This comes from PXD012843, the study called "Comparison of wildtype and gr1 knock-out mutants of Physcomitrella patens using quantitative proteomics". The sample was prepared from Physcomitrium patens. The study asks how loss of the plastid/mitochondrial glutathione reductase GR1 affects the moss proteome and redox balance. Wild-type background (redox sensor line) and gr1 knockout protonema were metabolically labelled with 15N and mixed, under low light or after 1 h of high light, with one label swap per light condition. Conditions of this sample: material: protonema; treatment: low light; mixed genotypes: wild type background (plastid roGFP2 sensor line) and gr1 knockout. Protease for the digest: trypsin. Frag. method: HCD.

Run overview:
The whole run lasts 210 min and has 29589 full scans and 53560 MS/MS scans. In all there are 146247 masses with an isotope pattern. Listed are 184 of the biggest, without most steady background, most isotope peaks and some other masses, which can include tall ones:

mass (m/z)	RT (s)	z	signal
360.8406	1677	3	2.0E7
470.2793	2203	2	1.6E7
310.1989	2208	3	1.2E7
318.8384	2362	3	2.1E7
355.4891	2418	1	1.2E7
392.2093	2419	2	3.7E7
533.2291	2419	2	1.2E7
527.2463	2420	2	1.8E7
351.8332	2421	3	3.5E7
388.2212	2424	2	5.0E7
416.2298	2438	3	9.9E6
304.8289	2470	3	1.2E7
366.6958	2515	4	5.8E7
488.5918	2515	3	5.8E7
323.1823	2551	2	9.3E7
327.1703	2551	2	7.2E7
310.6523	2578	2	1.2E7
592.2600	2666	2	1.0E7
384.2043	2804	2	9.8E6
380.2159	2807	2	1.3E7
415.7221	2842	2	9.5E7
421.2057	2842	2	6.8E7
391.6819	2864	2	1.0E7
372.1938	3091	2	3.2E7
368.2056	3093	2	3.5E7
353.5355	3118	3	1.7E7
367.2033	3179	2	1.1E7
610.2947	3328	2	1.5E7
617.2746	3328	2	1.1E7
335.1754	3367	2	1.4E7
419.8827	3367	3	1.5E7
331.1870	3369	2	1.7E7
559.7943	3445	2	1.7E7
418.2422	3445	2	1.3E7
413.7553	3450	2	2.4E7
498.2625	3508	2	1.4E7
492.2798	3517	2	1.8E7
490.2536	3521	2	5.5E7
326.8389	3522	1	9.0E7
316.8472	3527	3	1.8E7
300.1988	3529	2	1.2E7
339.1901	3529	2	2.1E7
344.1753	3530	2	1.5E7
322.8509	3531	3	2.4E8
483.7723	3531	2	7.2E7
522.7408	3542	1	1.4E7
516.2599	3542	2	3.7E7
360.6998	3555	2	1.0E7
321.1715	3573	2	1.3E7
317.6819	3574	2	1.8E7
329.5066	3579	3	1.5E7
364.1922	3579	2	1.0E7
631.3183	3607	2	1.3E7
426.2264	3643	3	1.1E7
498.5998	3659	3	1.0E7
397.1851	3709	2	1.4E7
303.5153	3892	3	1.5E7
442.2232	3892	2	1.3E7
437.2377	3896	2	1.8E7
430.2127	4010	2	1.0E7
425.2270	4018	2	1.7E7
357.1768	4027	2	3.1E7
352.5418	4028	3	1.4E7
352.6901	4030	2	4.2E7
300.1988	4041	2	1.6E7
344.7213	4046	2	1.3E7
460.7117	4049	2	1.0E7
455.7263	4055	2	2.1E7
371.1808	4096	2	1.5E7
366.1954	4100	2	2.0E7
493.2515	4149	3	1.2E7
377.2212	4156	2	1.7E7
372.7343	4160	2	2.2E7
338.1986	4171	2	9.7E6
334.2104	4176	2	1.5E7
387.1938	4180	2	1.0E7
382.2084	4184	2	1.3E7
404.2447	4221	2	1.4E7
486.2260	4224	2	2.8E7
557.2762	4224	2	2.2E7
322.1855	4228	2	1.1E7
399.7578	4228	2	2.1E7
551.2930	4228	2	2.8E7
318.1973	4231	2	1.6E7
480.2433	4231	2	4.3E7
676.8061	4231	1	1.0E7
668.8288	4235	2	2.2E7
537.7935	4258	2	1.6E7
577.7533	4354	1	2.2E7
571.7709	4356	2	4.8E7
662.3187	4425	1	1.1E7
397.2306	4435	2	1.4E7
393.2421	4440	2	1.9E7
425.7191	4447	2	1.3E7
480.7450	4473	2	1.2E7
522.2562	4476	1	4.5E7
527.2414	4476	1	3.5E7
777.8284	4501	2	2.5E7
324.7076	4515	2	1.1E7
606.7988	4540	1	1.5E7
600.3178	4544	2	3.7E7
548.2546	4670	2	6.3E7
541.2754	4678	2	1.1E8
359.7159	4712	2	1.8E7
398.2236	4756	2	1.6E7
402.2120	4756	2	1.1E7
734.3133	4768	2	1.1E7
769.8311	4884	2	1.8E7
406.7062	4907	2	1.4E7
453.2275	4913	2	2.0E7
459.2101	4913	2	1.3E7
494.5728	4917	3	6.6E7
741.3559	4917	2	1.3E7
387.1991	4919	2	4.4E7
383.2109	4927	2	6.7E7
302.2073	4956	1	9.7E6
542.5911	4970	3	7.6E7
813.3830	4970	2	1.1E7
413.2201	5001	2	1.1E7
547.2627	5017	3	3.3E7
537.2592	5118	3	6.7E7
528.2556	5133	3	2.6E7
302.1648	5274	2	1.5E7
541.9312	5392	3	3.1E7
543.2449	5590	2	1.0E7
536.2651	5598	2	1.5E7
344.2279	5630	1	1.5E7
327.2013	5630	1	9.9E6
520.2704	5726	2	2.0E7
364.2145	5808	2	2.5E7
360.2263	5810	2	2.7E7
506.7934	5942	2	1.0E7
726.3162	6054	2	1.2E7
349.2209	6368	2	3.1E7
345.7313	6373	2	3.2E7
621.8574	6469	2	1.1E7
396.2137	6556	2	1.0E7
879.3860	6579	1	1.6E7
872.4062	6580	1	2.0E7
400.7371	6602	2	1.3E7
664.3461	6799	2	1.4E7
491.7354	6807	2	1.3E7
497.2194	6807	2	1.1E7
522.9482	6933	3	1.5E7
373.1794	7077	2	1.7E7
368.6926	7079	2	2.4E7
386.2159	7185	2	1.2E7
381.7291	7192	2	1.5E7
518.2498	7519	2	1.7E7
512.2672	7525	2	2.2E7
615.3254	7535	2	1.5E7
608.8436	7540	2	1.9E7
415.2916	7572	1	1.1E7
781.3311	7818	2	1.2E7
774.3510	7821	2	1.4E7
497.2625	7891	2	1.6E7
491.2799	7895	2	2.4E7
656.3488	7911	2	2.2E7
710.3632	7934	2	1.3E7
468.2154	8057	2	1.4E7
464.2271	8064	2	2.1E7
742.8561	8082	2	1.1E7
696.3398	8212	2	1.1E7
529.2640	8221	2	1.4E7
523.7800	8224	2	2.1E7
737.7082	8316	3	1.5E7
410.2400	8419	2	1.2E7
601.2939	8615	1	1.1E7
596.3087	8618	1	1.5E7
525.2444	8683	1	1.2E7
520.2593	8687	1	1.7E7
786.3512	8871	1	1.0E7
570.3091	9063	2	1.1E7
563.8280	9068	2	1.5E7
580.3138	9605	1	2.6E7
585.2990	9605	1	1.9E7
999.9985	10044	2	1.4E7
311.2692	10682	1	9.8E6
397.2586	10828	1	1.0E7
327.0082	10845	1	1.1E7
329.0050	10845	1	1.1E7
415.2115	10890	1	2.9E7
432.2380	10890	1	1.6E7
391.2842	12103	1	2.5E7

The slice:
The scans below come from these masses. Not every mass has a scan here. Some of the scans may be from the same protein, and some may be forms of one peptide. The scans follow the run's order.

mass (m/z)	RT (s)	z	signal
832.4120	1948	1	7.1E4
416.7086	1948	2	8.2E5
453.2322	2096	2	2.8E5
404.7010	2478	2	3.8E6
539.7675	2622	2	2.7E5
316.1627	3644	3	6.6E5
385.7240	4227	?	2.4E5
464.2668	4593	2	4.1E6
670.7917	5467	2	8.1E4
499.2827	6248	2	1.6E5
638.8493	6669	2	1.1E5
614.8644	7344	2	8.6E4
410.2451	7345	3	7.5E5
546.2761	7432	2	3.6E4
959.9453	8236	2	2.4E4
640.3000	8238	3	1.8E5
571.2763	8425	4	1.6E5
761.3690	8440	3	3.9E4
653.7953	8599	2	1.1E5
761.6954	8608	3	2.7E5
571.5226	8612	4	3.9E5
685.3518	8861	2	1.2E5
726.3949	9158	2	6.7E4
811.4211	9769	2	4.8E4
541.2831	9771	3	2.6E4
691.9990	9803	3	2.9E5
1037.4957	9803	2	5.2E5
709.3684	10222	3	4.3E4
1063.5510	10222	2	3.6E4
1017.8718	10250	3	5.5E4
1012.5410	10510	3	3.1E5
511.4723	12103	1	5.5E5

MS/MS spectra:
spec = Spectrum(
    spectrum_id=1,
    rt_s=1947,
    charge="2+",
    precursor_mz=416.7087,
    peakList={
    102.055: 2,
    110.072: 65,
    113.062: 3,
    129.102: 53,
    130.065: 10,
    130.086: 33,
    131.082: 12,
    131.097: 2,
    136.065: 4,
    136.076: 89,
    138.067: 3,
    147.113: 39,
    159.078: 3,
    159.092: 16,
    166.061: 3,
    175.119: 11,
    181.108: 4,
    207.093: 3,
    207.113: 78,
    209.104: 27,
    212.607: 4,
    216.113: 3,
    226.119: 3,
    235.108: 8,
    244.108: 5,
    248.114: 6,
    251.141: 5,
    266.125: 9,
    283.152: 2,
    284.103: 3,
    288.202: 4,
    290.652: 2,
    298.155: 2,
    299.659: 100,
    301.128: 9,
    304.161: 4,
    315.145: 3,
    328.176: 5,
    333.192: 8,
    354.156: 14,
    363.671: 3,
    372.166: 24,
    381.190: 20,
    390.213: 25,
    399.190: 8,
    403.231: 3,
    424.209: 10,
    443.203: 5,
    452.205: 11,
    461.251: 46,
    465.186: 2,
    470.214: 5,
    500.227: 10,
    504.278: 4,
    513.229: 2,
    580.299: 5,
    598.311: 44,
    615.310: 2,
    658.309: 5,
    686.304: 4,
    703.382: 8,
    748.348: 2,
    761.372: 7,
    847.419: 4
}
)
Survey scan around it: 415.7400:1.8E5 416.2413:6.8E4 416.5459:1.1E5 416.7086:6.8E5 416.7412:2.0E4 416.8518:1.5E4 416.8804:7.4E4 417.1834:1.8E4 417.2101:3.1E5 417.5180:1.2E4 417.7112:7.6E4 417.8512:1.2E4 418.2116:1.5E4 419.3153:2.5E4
Call: AYHAGWK (near certain)
Fragment assignments: y5(2+) 299.66, immonium Y 136.08, a2 207.11, immonium H 110.07, y1-H2O 129.10, y4 461.25, y5 598.31, y1 147.11, y1-NH3 130.09, int HA 209.10, y3 390.21, b3 372.17, y6(2+) 381.19, immonium W 159.09, b3-H2O 354.16, int HAGW 452.21, b5 500.23, int HAG 266.13, int YH 301.13, b2 235.11, y2 333.19, y6 761.37, int GW 244.11, a6 658.31, b4 443.20, int HA-CO 181.11, b6 686.30, int GW-CO 216.11, int AGW 315.15

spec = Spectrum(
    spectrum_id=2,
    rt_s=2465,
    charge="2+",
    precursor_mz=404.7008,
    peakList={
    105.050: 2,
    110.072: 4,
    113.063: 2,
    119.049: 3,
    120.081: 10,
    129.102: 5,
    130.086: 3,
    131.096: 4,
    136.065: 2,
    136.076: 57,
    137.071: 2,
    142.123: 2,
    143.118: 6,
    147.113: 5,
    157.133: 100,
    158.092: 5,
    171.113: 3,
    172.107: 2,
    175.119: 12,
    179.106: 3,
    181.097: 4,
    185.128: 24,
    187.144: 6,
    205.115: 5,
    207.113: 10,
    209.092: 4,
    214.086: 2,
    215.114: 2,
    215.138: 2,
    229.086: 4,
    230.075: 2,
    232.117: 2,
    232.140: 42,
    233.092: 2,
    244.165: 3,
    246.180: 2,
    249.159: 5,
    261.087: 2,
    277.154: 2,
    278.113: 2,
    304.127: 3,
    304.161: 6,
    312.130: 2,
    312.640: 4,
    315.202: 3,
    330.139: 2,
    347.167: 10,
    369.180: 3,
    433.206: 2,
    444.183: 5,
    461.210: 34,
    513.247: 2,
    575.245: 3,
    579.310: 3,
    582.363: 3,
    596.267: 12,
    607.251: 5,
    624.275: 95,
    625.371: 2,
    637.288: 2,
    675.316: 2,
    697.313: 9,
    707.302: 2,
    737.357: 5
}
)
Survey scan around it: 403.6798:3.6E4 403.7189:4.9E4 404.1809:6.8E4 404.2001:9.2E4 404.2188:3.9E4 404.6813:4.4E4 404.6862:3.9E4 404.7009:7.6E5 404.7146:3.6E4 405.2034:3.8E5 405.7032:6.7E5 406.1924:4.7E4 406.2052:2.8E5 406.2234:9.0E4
Call: ALYNDGR (near certain)
Fragment assignments: a2 157.13, y5 624.28, immonium Y 136.08, y2 232.14, y4 461.21, b2 185.13, y1 175.12, y3 347.17, y5-NH3 607.25, y1-NH3 158.09, int LY-CO 249.16, y4-NH3 444.18, y6 737.36, y5(2+) 312.64, y5-NH3(2+) 304.13, y6(2+) 369.18, int LY 277.15, int YN 278.11, y3-NH3 330.14, y2-NH3 215.11, int ND 230.08

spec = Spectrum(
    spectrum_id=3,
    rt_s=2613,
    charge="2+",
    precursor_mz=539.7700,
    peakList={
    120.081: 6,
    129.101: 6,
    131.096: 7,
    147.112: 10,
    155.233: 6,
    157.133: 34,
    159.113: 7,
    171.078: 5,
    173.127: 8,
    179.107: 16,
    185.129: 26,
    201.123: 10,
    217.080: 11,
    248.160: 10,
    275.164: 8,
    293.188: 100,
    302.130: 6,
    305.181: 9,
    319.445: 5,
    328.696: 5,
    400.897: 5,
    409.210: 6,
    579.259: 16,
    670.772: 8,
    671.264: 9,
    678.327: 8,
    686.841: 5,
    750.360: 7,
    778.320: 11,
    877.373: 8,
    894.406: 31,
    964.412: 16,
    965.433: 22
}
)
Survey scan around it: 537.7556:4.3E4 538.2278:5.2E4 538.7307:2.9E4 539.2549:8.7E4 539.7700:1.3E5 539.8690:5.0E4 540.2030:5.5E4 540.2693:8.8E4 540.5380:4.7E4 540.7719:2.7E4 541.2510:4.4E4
Call: LASEVSDETK (near certain)
Fragment assignments: a2 157.13, y8 894.41, b2 185.13, y9 965.43, y5 579.26, y1 147.11, y2 248.16, y6 678.33, y8-NH3 877.37, y1-H2O 129.10

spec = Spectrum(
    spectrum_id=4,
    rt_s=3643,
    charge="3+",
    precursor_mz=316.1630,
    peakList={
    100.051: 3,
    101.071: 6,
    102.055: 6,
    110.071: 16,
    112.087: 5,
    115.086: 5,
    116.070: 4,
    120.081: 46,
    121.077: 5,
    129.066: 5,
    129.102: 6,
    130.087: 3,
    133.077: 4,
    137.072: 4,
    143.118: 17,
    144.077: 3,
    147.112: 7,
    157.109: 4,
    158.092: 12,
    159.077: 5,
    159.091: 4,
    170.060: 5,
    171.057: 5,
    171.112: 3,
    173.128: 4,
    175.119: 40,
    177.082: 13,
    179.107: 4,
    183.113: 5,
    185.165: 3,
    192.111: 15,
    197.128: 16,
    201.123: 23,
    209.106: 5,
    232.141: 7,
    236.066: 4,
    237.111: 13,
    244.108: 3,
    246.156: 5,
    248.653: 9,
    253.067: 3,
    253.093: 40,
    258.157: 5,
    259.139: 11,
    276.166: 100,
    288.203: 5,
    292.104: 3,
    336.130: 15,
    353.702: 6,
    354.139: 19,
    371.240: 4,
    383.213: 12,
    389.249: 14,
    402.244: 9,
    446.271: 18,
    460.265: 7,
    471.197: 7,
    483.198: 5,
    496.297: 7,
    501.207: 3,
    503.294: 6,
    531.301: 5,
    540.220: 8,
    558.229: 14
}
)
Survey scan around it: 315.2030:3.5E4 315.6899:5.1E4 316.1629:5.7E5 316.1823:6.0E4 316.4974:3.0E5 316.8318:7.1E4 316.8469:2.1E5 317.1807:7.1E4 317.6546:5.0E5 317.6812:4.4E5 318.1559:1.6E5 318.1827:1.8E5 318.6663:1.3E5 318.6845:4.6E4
Call: DHTFGITR (near certain)
Fragment assignments: y2 276.17, immonium F 120.08, b2 253.09, y1 175.12, b3 354.14, y4 446.27, int GI-CO 143.12, immonium H 110.07, b3-H2O 336.13, y3 389.25, b5 558.23, y1-NH3 158.09, y2-NH3 259.14, b5-H2O 540.22, immonium R-NH3 112.09, y2-H2O 258.16, b4-H2O 483.20, y3-H2O 371.24, y1-H2O 157.11, b4 501.21, int GI 171.11

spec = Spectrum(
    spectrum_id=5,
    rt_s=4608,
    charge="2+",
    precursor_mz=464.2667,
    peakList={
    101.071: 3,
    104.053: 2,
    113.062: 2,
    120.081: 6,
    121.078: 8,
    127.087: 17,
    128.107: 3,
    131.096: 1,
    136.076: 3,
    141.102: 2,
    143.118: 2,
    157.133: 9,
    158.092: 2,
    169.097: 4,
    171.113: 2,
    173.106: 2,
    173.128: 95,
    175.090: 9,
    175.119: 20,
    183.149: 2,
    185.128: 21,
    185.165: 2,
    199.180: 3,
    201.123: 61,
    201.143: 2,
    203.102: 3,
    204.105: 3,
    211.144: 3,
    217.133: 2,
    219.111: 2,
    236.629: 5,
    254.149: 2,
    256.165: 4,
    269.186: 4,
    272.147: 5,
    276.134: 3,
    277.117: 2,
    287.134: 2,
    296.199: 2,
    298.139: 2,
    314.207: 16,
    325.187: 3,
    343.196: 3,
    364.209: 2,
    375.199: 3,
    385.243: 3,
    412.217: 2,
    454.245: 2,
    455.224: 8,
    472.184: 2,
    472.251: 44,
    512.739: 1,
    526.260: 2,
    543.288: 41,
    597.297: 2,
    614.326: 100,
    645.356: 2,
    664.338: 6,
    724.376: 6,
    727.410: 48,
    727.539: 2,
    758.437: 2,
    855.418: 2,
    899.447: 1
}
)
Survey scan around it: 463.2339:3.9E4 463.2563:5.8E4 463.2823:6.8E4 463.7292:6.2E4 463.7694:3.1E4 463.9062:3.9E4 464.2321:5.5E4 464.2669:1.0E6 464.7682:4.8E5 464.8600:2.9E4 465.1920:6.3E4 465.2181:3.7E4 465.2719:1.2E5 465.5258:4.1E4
Call: SLIAAPAER (near certain)
Fragment assignments: y6 614.33, a2 173.13, b2 201.12, y7 727.41, y4 472.25, y5 543.29, int IA 185.13, y1 175.12, b3 314.21, int IA-CO 157.13, y4-NH3 455.22, y5(2+) 272.15, y4(2+) 236.63, int AP 169.10, int IAA 256.17, b4 385.24, y3 375.20, y7(2+) 364.21, y6-NH3 597.30, int AP-CO 141.10, y2-NH3 287.13, int PAE 298.14, y4-H2O 454.25, b3-H2O 296.20, y5-NH3 526.26, y1-NH3 158.09

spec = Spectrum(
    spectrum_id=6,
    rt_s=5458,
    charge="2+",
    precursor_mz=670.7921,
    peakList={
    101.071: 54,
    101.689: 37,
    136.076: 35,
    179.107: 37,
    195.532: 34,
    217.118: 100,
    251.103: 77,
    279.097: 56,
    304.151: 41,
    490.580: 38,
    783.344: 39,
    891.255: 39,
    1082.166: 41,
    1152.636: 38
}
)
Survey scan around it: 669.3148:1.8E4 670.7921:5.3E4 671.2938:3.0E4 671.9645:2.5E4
Call: DYQYPNQQSPT (likely)
Fragment assignments: y2 217.12, a2 251.10, b2 279.10, immonium Q 101.07, y3 304.15, immonium Y 136.08

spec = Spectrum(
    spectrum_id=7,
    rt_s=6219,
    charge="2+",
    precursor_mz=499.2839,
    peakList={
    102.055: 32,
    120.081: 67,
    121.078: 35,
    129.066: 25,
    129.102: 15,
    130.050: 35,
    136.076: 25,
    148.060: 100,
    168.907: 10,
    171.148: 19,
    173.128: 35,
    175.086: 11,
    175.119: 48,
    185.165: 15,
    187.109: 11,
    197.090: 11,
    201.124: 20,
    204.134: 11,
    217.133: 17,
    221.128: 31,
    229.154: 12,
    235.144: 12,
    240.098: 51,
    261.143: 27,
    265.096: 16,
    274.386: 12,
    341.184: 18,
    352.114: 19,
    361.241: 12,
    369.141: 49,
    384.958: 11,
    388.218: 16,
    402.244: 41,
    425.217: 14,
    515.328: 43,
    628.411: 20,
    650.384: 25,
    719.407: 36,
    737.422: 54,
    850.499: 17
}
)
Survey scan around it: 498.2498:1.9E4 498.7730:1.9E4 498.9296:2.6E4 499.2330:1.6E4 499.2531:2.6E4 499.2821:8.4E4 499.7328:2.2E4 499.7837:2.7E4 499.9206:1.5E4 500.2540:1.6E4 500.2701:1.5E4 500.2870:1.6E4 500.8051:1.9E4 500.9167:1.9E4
Call: KPDPVISLE (near certain)
Fragment assignments: y1 148.06, b7 737.42, b7-H2O 719.41, y1-H2O 130.05, immonium E 102.06, y2 261.14, b6 650.38, b3 341.18, b8 850.50

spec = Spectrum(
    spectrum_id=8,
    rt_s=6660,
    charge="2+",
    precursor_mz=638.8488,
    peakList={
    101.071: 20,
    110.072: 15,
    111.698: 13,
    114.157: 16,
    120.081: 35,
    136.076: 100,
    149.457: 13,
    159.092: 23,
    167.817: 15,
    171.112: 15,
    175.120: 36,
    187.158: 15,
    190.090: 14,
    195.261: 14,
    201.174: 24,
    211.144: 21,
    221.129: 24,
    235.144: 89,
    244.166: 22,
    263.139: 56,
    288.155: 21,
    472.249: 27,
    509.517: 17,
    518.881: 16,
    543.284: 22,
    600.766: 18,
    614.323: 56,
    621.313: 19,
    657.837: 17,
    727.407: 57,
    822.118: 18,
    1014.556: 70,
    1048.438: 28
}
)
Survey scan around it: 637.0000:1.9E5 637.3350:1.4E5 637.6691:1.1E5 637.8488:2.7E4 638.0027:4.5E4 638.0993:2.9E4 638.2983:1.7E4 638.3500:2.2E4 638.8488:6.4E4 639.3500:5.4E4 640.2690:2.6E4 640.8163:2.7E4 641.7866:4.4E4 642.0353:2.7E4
Relative to scan 5, the neutral mass is about 349.16 Da heavier. Recurring here: that scan's y1, y4, y5, y6 and y7.
Call: YVSSLIAAPAER (near certain)
Fragment assignments: immonium Y 136.08, a2 235.14, y10 1014.56, y7 727.41, b2 263.14, y6 614.32, y1 175.12, y4 472.25, y5 543.28, int SSL 288.16

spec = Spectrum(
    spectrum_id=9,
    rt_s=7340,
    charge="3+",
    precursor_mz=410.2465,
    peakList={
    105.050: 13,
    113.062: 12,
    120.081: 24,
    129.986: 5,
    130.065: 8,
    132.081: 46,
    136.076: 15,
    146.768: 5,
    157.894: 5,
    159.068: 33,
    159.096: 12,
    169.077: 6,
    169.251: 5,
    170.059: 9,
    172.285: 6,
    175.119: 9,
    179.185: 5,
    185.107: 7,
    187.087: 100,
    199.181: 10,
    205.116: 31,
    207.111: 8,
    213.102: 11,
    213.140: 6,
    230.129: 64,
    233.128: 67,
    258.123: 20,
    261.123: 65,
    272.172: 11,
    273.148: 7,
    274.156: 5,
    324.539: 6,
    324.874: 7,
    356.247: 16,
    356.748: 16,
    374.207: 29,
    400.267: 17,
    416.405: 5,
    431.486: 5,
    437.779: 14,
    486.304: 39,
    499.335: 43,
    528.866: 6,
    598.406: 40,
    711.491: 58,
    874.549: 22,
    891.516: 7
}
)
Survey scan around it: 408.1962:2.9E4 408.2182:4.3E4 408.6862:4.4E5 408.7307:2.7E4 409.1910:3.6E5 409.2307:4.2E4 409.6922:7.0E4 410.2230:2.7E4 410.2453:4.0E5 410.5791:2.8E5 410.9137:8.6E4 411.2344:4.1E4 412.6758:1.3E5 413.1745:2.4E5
Call: AWPYLVVKPR (near certain)
Fragment assignments: a2 230.13, y6 711.49, y4 499.34, y5 598.41, y8(2+) 486.30, int PYL 374.21, y7 874.55, b2 258.12, y3 400.27, y6(2+) 356.25, immonium Y 136.08, y7(2+) 437.78, y2 272.17, y1 175.12, y8(3+) M+1 324.87, y8(3+) 324.54

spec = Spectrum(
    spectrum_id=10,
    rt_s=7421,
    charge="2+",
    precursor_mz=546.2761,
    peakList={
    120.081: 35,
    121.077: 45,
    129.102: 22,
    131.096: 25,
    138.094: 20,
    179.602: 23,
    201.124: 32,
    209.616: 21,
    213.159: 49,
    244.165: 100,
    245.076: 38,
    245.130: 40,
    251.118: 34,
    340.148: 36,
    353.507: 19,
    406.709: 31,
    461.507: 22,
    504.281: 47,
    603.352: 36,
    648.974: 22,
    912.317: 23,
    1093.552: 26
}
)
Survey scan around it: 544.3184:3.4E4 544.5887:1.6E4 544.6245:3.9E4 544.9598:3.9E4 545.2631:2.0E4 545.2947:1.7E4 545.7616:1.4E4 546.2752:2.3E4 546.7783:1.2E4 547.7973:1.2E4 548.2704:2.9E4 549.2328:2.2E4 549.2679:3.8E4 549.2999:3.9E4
Call: EDLMVPYPK (near certain)
Fragment assignments: y2 244.17, y4 504.28, b2 245.08, b3-H2O 340.15, y5 603.35, y1-H2O 129.10

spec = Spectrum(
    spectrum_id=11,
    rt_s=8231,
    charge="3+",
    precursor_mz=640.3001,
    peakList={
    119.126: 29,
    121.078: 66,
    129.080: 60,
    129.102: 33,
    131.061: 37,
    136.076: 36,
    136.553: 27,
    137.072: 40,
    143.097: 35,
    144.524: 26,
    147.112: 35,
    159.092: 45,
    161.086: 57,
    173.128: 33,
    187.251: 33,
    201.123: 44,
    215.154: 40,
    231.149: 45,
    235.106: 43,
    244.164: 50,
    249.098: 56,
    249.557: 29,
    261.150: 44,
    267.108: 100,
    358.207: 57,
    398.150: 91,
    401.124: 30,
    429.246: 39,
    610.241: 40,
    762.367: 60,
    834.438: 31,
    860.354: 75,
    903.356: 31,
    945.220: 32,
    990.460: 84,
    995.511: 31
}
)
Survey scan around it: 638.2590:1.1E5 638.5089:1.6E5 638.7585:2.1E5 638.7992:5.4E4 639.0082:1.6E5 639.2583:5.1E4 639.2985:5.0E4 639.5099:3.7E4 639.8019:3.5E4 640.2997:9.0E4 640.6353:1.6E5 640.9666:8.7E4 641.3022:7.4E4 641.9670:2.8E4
Call: EHMFTVDPTVM[Oxidation]WANPK (near certain)
Fragment assignments: b2 267.11, b3 398.15, b7 860.35, y6 762.37, y3 358.21, b2-H2O 249.10, y2 244.16, immonium W 159.09, y4 429.25, y1 147.11, y1-H2O 129.10

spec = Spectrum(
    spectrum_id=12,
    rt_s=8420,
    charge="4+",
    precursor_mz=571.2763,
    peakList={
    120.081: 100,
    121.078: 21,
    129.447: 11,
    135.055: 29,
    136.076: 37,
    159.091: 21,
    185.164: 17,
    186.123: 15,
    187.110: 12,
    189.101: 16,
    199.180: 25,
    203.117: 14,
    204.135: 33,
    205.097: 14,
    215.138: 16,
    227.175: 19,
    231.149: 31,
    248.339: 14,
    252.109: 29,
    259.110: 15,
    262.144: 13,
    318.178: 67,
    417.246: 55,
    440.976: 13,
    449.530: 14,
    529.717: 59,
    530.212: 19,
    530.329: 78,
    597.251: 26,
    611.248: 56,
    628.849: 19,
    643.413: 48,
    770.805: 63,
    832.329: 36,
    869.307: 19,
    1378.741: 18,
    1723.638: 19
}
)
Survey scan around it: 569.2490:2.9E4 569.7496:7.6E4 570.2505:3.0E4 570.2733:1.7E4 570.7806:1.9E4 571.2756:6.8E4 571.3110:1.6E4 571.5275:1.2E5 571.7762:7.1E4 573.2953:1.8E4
Call: NHPHWC[Carbamidomethyl]PEYFGDVILVNGK (near certain)
Fragment assignments: immonium F 120.08, y5 530.33, y3 318.18, b12(2+) 770.81, b8(2+) 529.72, b9(2+) 611.25, y4 417.25, y6 643.41, immonium Y 136.08, b6 832.33, y2 204.14, b2 252.11, int IL-CO 199.18, immonium W 159.09, int IL 227.18, y2-H2O 186.12, int FG 205.10, y2-NH3 187.11

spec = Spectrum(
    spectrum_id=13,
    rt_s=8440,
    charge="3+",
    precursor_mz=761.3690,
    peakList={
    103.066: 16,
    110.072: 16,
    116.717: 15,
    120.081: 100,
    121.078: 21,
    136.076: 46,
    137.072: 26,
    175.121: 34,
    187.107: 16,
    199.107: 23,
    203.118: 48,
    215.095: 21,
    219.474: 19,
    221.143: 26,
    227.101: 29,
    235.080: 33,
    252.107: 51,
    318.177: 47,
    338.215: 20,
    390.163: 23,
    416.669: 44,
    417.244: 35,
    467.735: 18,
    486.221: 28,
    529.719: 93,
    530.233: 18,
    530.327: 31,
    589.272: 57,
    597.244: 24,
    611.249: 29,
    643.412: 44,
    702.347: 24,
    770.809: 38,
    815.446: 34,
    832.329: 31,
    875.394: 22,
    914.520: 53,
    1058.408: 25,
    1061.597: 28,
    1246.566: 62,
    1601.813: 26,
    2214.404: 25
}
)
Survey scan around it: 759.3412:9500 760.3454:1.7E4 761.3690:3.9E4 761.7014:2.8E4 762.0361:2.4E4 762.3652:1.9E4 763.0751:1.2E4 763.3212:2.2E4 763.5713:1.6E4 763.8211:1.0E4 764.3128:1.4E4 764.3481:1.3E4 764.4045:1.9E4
The same neutral mass as scan 12, at another charge and at about the same time. Recurring here: that scan's b6, b8(2+), b9(2+), b12(2+), y3, y4, y5 and y6.
Call: NHPHWC[Carbamidomethyl]PEYFGDVILVNGK (near certain)
Fragment assignments: immonium F 120.08, b8(2+) 529.72, y9 914.52, b2 252.11, y3 318.18, immonium Y 136.08, y6 643.41, b6(2+) 416.67, b12(2+) 770.81, y4 417.24, b2-NH3 235.08, b6 832.33, y5 530.33, int PE 227.10, b9(2+) 611.25, b4 486.22, y10 1061.60, int PEY 390.16, int PE-CO 199.11, y2-NH3 187.11, immonium H 110.07

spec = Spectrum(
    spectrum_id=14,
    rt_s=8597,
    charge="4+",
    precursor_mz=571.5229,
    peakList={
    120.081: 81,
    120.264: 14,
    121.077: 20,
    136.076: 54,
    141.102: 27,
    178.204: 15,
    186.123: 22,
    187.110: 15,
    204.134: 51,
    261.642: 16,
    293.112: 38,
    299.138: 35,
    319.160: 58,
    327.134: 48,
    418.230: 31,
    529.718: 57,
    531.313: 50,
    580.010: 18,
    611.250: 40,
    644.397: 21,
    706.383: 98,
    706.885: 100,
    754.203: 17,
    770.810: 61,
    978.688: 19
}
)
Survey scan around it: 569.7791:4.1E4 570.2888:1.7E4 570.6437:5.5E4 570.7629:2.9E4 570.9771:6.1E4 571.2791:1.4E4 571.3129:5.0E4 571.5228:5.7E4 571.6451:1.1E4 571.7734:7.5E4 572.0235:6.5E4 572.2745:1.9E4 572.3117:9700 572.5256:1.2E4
Relative to scan 13, this peptide measures about 0.98 Da heavier. Recurring here: that scan's b8(2+), b9(2+) and b12(2+). Moved by the same mass: that scan's y3 to 319.16, y4 to 418.23, y5 to 531.31, y6 to 644.40.
Call: NHPHWC[Carbamidomethyl]PEYFGDVILVN[Deamidated]GK (very likely)
Fragment assignments: immonium F 120.08, b12(2+) 770.81, y3 319.16, b8(2+) 529.72, immonium Y 136.08, y2 204.13, y5 531.31, b9(2+) 611.25, int EY 293.11, y4 418.23, y2-H2O 186.12, y6 644.40, y2-NH3 187.11

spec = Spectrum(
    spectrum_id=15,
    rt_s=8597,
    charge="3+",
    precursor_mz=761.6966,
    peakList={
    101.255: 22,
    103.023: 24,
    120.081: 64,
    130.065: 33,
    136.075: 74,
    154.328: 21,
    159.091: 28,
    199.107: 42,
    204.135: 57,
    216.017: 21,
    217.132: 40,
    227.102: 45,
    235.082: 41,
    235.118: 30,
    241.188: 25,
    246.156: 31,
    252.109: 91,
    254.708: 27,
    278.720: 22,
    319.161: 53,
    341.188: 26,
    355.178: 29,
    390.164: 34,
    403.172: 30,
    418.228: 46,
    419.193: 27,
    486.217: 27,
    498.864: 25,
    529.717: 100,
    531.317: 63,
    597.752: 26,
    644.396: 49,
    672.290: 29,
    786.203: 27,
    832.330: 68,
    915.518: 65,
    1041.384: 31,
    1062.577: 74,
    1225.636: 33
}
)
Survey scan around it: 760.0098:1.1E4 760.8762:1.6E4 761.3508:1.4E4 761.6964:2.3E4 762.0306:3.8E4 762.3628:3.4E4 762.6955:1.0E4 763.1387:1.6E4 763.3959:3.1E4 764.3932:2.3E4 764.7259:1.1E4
The same neutral mass as scan 14, in a different charge state and at about the same time. Recurring here: scan 14's b8(2+), y2, y3, y4, y5 and y6.
Call: NHPHWC[Carbamidomethyl]PEYFGDVILVN[Deamidated]GK (near certain)
Fragment assignments: b8(2+) 529.72, b2 252.11, y10 1062.58, immonium Y 136.08, b6 832.33, y9 915.52, immonium F 120.08, y5 531.32, y2 204.14, y3 319.16, y6 644.40, y4 418.23, int PE 227.10, int PE-CO 199.11, b2-NH3 235.08, int PEY 390.16, y11 1225.64, b8-NH3 1041.38, int HP 235.12, b5 672.29, immonium W 159.09, int FGDV 419.19, b4 486.22

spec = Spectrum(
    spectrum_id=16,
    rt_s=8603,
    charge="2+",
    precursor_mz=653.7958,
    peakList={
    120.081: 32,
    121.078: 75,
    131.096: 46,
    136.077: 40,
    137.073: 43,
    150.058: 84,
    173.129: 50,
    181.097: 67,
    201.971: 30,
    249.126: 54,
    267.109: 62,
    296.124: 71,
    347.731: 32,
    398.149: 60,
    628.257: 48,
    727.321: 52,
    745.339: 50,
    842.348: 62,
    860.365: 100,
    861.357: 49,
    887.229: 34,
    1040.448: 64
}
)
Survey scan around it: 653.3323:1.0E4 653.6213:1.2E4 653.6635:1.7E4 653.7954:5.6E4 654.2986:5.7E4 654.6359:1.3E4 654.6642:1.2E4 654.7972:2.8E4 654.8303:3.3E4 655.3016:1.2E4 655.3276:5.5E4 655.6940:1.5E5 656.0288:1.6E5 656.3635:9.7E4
Relative to scan 11, the neutral mass is about 612.30 Da lighter. Shared peaks include scan 11's b2, b3 and b7.
Call: EHMFTVDPTVM (near certain)
Fragment assignments: b7 860.37, y1 150.06, b9-H2O 1040.45, b2 267.11, b7-H2O 842.35, b3 398.15, y2 249.13, b6-H2O 727.32, b6 745.34, b5-H2O 628.26, immonium F 120.08

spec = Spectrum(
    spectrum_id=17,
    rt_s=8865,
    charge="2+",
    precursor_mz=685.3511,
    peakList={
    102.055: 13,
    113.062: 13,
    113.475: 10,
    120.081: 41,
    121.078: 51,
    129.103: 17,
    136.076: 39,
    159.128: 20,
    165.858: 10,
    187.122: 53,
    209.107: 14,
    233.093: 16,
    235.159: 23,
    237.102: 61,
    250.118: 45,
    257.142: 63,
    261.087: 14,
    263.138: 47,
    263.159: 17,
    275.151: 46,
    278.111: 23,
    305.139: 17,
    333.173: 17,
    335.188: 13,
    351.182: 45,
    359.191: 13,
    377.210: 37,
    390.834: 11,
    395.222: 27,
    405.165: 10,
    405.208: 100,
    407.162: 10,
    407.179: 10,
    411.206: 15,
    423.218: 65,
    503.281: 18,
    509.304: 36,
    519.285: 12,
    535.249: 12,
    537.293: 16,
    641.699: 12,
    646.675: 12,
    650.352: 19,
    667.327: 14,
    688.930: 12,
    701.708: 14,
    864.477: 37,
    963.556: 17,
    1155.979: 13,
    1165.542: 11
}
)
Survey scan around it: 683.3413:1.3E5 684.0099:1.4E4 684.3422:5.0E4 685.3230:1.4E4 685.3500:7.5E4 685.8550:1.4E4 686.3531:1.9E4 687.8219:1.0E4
Call: NYEVTLFLQDK (likely)
Fragment assignments: a2 250.12, immonium F 120.08, immonium Y 136.08, y7 864.48, b2 278.11, y5 650.35, y4 503.28, y8 963.56, y1-H2O 129.10, b2-NH3 261.09, immonium E 102.06, b3 407.16

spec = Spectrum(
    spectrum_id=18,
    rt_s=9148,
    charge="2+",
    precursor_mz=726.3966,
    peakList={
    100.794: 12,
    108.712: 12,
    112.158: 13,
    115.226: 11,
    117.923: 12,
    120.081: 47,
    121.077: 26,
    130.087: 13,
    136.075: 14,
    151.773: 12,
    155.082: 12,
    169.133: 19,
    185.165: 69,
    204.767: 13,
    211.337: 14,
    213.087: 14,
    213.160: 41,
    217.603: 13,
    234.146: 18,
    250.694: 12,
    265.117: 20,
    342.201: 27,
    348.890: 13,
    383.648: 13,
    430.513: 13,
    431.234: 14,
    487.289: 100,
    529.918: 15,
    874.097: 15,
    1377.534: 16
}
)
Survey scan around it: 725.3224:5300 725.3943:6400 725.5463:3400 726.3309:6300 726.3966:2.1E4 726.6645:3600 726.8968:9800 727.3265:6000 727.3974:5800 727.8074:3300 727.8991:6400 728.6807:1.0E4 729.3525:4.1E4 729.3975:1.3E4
Call: LVEYFEAIPGVSK (very likely)
Fragment assignments: y5 487.29, a2 185.17, immonium F 120.08, b2 213.16, b3 342.20, y2 234.15, immonium Y 136.08, y1-NH3 130.09, int PG 155.08

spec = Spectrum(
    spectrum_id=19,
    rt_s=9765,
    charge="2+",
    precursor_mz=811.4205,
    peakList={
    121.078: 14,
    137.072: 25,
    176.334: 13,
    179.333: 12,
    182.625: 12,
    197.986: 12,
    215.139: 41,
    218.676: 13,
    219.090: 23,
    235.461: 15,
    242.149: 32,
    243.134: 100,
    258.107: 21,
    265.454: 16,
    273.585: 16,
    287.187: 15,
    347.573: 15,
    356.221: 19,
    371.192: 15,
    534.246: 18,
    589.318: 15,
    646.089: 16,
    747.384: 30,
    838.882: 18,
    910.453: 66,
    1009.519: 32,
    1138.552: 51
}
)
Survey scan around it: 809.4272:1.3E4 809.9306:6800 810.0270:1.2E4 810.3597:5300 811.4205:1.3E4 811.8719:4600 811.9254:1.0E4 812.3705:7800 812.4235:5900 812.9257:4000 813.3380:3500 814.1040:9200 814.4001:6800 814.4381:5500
Call: LELQEVYSAIEEAK (near certain)
Fragment assignments: b2 243.13, y8 910.45, y10 1138.55, a2 215.14, y9 1009.52, int LQ 242.15, y7 747.38, int QE 258.11, b3 356.22, y5 589.32, int ELQ 371.19

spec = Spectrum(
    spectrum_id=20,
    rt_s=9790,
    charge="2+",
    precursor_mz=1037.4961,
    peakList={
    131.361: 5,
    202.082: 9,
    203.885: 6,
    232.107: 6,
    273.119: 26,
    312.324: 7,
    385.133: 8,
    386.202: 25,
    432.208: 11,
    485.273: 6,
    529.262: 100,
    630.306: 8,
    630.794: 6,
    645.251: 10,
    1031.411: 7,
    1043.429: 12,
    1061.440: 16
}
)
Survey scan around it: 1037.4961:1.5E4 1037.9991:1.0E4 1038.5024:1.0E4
Call: NSALVPYPDGDPAFTPPSTQ (very likely)
Fragment assignments: y5 529.26, b3 273.12, b4 386.20, y4 432.21, int PYPDGD 645.25, b2 202.08, y6 630.31, int PDGD 385.13, b5 485.27

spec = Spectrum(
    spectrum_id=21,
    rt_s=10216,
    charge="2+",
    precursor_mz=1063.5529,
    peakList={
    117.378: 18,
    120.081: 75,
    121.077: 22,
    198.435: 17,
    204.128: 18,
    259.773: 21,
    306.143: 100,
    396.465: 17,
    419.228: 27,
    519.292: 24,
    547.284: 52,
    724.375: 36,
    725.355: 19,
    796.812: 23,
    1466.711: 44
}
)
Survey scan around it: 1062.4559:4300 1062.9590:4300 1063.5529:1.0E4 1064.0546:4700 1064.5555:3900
Call: TGFIQIGTDGGLLEKPMYVS (very likely)
Fragment assignments: b3 306.14, immonium F 120.08, b5 547.28, y14 1466.71, b4 419.23, a5 519.29

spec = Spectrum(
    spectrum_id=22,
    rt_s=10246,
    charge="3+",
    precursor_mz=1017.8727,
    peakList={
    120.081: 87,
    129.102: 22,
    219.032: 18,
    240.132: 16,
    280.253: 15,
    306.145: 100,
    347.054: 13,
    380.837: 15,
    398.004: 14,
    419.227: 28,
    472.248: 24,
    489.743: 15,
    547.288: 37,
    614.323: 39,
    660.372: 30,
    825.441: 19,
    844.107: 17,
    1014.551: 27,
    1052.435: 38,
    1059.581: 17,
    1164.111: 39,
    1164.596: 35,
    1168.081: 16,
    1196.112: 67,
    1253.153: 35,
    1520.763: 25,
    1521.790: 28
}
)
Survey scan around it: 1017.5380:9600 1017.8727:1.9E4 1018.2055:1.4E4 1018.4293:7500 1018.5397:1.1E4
Call: TGFIQIGTDGGLLEKPM[Oxidation]YVSSLIAAPAER selected as M+1 (very likely)
Fragment assignments: b3 306.15, immonium F 120.08, y23(2+) 1196.11, y6 614.32, y23-CH4SO(2+) 1164.11, b5 547.29, b6 660.37, b4 419.23, y10 1014.55, y14 1520.76, y4 472.25, y20(2+) 1059.58, int AAP 240.13

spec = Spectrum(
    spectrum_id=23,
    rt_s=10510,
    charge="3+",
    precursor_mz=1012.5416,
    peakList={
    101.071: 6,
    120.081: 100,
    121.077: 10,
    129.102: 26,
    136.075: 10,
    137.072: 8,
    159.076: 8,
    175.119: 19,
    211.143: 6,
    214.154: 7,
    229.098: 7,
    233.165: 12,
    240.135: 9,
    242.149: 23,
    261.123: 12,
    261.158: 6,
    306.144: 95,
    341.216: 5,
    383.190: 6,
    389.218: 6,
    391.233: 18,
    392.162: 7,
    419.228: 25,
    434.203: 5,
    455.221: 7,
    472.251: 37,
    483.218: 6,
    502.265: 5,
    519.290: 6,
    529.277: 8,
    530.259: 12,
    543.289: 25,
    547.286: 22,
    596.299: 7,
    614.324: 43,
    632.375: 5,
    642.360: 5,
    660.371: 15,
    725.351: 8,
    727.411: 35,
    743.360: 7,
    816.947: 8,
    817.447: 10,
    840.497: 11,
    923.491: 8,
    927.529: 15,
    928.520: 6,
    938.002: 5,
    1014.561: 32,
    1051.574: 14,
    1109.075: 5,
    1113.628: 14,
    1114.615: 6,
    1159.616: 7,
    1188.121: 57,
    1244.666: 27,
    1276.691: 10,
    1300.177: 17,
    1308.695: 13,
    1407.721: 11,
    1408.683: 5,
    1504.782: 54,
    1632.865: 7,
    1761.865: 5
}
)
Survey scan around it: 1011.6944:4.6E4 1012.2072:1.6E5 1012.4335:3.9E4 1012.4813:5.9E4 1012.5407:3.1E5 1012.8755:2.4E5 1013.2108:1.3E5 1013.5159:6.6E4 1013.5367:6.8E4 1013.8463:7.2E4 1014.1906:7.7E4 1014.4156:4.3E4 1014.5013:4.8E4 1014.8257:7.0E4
Call: TGFIQIGTDGGLLEKPMYVSSLIAAPAER selected as M+1 (near certain)
Fragment assignments: immonium F 120.08, b3 306.14, y23(2+) 1188.12, y14 1504.78, y6 614.32, y4 472.25, y7 727.41, y10 1014.56, y24(2+) 1244.67, b4 419.23, y5 543.29, int IQ 242.15, b5 547.29, y1 175.12, a4 391.23, y25-NH3(2+) 1300.18, y9 927.53, b6 660.37, y11 1113.63, y20(2+) 1051.57, y25(2+) 1308.70, b5-NH3 530.26, int FI-CO 233.17, y13 1407.72, y8 840.50, immonium Y 136.08, y12 1276.69, y15(2+) M+1 817.45, int AAP 240.14, b2 159.08, b5-H2O 529.28, y15(2+) 816.95, y22(2+) 1159.62, int IQ-CO 214.15, y4-NH3 455.22, y15 1632.87, int PMY 392.16, a5 519.29, int FIQ 389.22, int FI 261.16, immonium Q 101.07, b6-H2O 642.36, y17(2+) 938.00, a6 632.38, y21(2+) 1109.08, int GGLL 341.22

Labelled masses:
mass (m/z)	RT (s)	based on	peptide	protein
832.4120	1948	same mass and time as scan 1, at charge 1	AYHAGWK	Plastocyanin-like domain-containing protein (A0A2K1IW34)
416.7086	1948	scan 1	AYHAGWK	Plastocyanin-like domain-containing protein (A0A2K1IW34)
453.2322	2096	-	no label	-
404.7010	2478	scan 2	ALYNDGR	Plastocyanin-like domain-containing protein (A0A2K1IW34)
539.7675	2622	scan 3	LASEVSDETK	ABC transporter domain-containing protein (A0A2K1J8K2)
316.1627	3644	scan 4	DHTFGITR	Plastocyanin-like domain-containing protein (A0A2K1IW34)
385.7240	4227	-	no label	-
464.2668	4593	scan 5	SLIAAPAER	Plastocyanin-like domain-containing protein (A0A2K1IW34)
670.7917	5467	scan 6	DYQYPNQQSPT (uncertain)	Plastocyanin-like domain-containing protein (A0A2K1IW34), if the peptide is right
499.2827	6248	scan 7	KPDPVISLE	Plastocyanin-like domain-containing protein (A0A2K1IW34)
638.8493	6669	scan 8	YVSSLIAAPAER	Plastocyanin-like domain-containing protein (A0A2K1IW34)
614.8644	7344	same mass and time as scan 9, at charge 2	AWPYLVVKPR	Plastocyanin-like domain-containing protein (A0A2K1IW34)
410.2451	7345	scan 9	AWPYLVVKPR	Plastocyanin-like domain-containing protein (A0A2K1IW34)
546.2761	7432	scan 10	EDLMVPYPK	ABC transporter domain-containing protein (A0A2K1J8K2)
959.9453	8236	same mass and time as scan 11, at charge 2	EHMFTVDPTVM[Oxidation]WANPK	Plastocyanin-like domain-containing protein (A0A2K1IW34)
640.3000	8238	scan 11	EHMFTVDPTVM[Oxidation]WANPK	Plastocyanin-like domain-containing protein (A0A2K1IW34)
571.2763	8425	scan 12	NHPHWC[Carbamidomethyl]PEYFGDVILVNGK	Plastocyanin-like domain-containing protein (A0A2K1IW34)
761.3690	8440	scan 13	NHPHWC[Carbamidomethyl]PEYFGDVILVNGK	Plastocyanin-like domain-containing protein (A0A2K1IW34)
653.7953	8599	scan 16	EHMFTVDPTVM	Plastocyanin-like domain-containing protein (A0A2K1IW34)
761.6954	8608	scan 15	NHPHWC[Carbamidomethyl]PEYFGDVILVN[Deamidated]GK	Plastocyanin-like domain-containing protein (A0A2K1IW34)
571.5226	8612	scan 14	NHPHWC[Carbamidomethyl]PEYFGDVILVN[Deamidated]GK	Plastocyanin-like domain-containing protein (A0A2K1IW34)
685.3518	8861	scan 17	NYEVTLFLQDK (uncertain)	Plastocyanin-like domain-containing protein (A0A2K1IW34), if the peptide is right
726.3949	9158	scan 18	LVEYFEAIPGVSK	ABC transporter domain-containing protein (A0A2K1J8K2)
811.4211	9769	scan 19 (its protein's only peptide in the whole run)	LELQEVYSAIEEAK	Nudix hydrolase domain-containing protein (A9TLP4) (rests on one peptide)
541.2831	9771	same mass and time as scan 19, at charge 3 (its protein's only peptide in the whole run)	LELQEVYSAIEEAK	Nudix hydrolase domain-containing protein (A9TLP4) (rests on one peptide)
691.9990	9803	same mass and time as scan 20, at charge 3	NSALVPYPDGDPAFTPPSTQ	Plastocyanin-like domain-containing protein (A0A2K1IW34)
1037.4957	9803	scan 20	NSALVPYPDGDPAFTPPSTQ	Plastocyanin-like domain-containing protein (A0A2K1IW34)
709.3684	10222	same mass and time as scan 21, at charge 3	TGFIQIGTDGGLLEKPMYVS	Plastocyanin-like domain-containing protein (A0A2K1IW34)
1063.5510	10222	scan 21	TGFIQIGTDGGLLEKPMYVS	Plastocyanin-like domain-containing protein (A0A2K1IW34)
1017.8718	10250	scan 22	TGFIQIGTDGGLLEKPM[Oxidation]YVSSLIAAPAER selected as M+1	Plastocyanin-like domain-containing protein (A0A2K1IW34)
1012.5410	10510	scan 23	TGFIQIGTDGGLLEKPMYVSSLIAAPAER selected as M+1	Plastocyanin-like domain-containing protein (A0A2K1IW34)
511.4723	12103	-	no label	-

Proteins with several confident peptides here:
- Scans 1, 2, 4, 5, 7, 8, 9, 11, 12, 13, 14, 15, 16, 20, 21, 22 and 23: 13 peptides of Plastocyanin-like domain-containing protein (LOC112273318, A0A2K1IW34). These scans cover residues 124-139, 196-203, 241-247, 259-287, 311-339, 358-377, 404-412 and 517-523 of its 581 residues. Scans 6 and 17 may belong here too.
- Scans 3, 10 and 18: 3 peptides of ABC transporter domain-containing protein (LOC112293872, A0A2K1J8K2). These scans cover residues 515-523, 1027-1036 and 1157-1169 of its 1515 residues.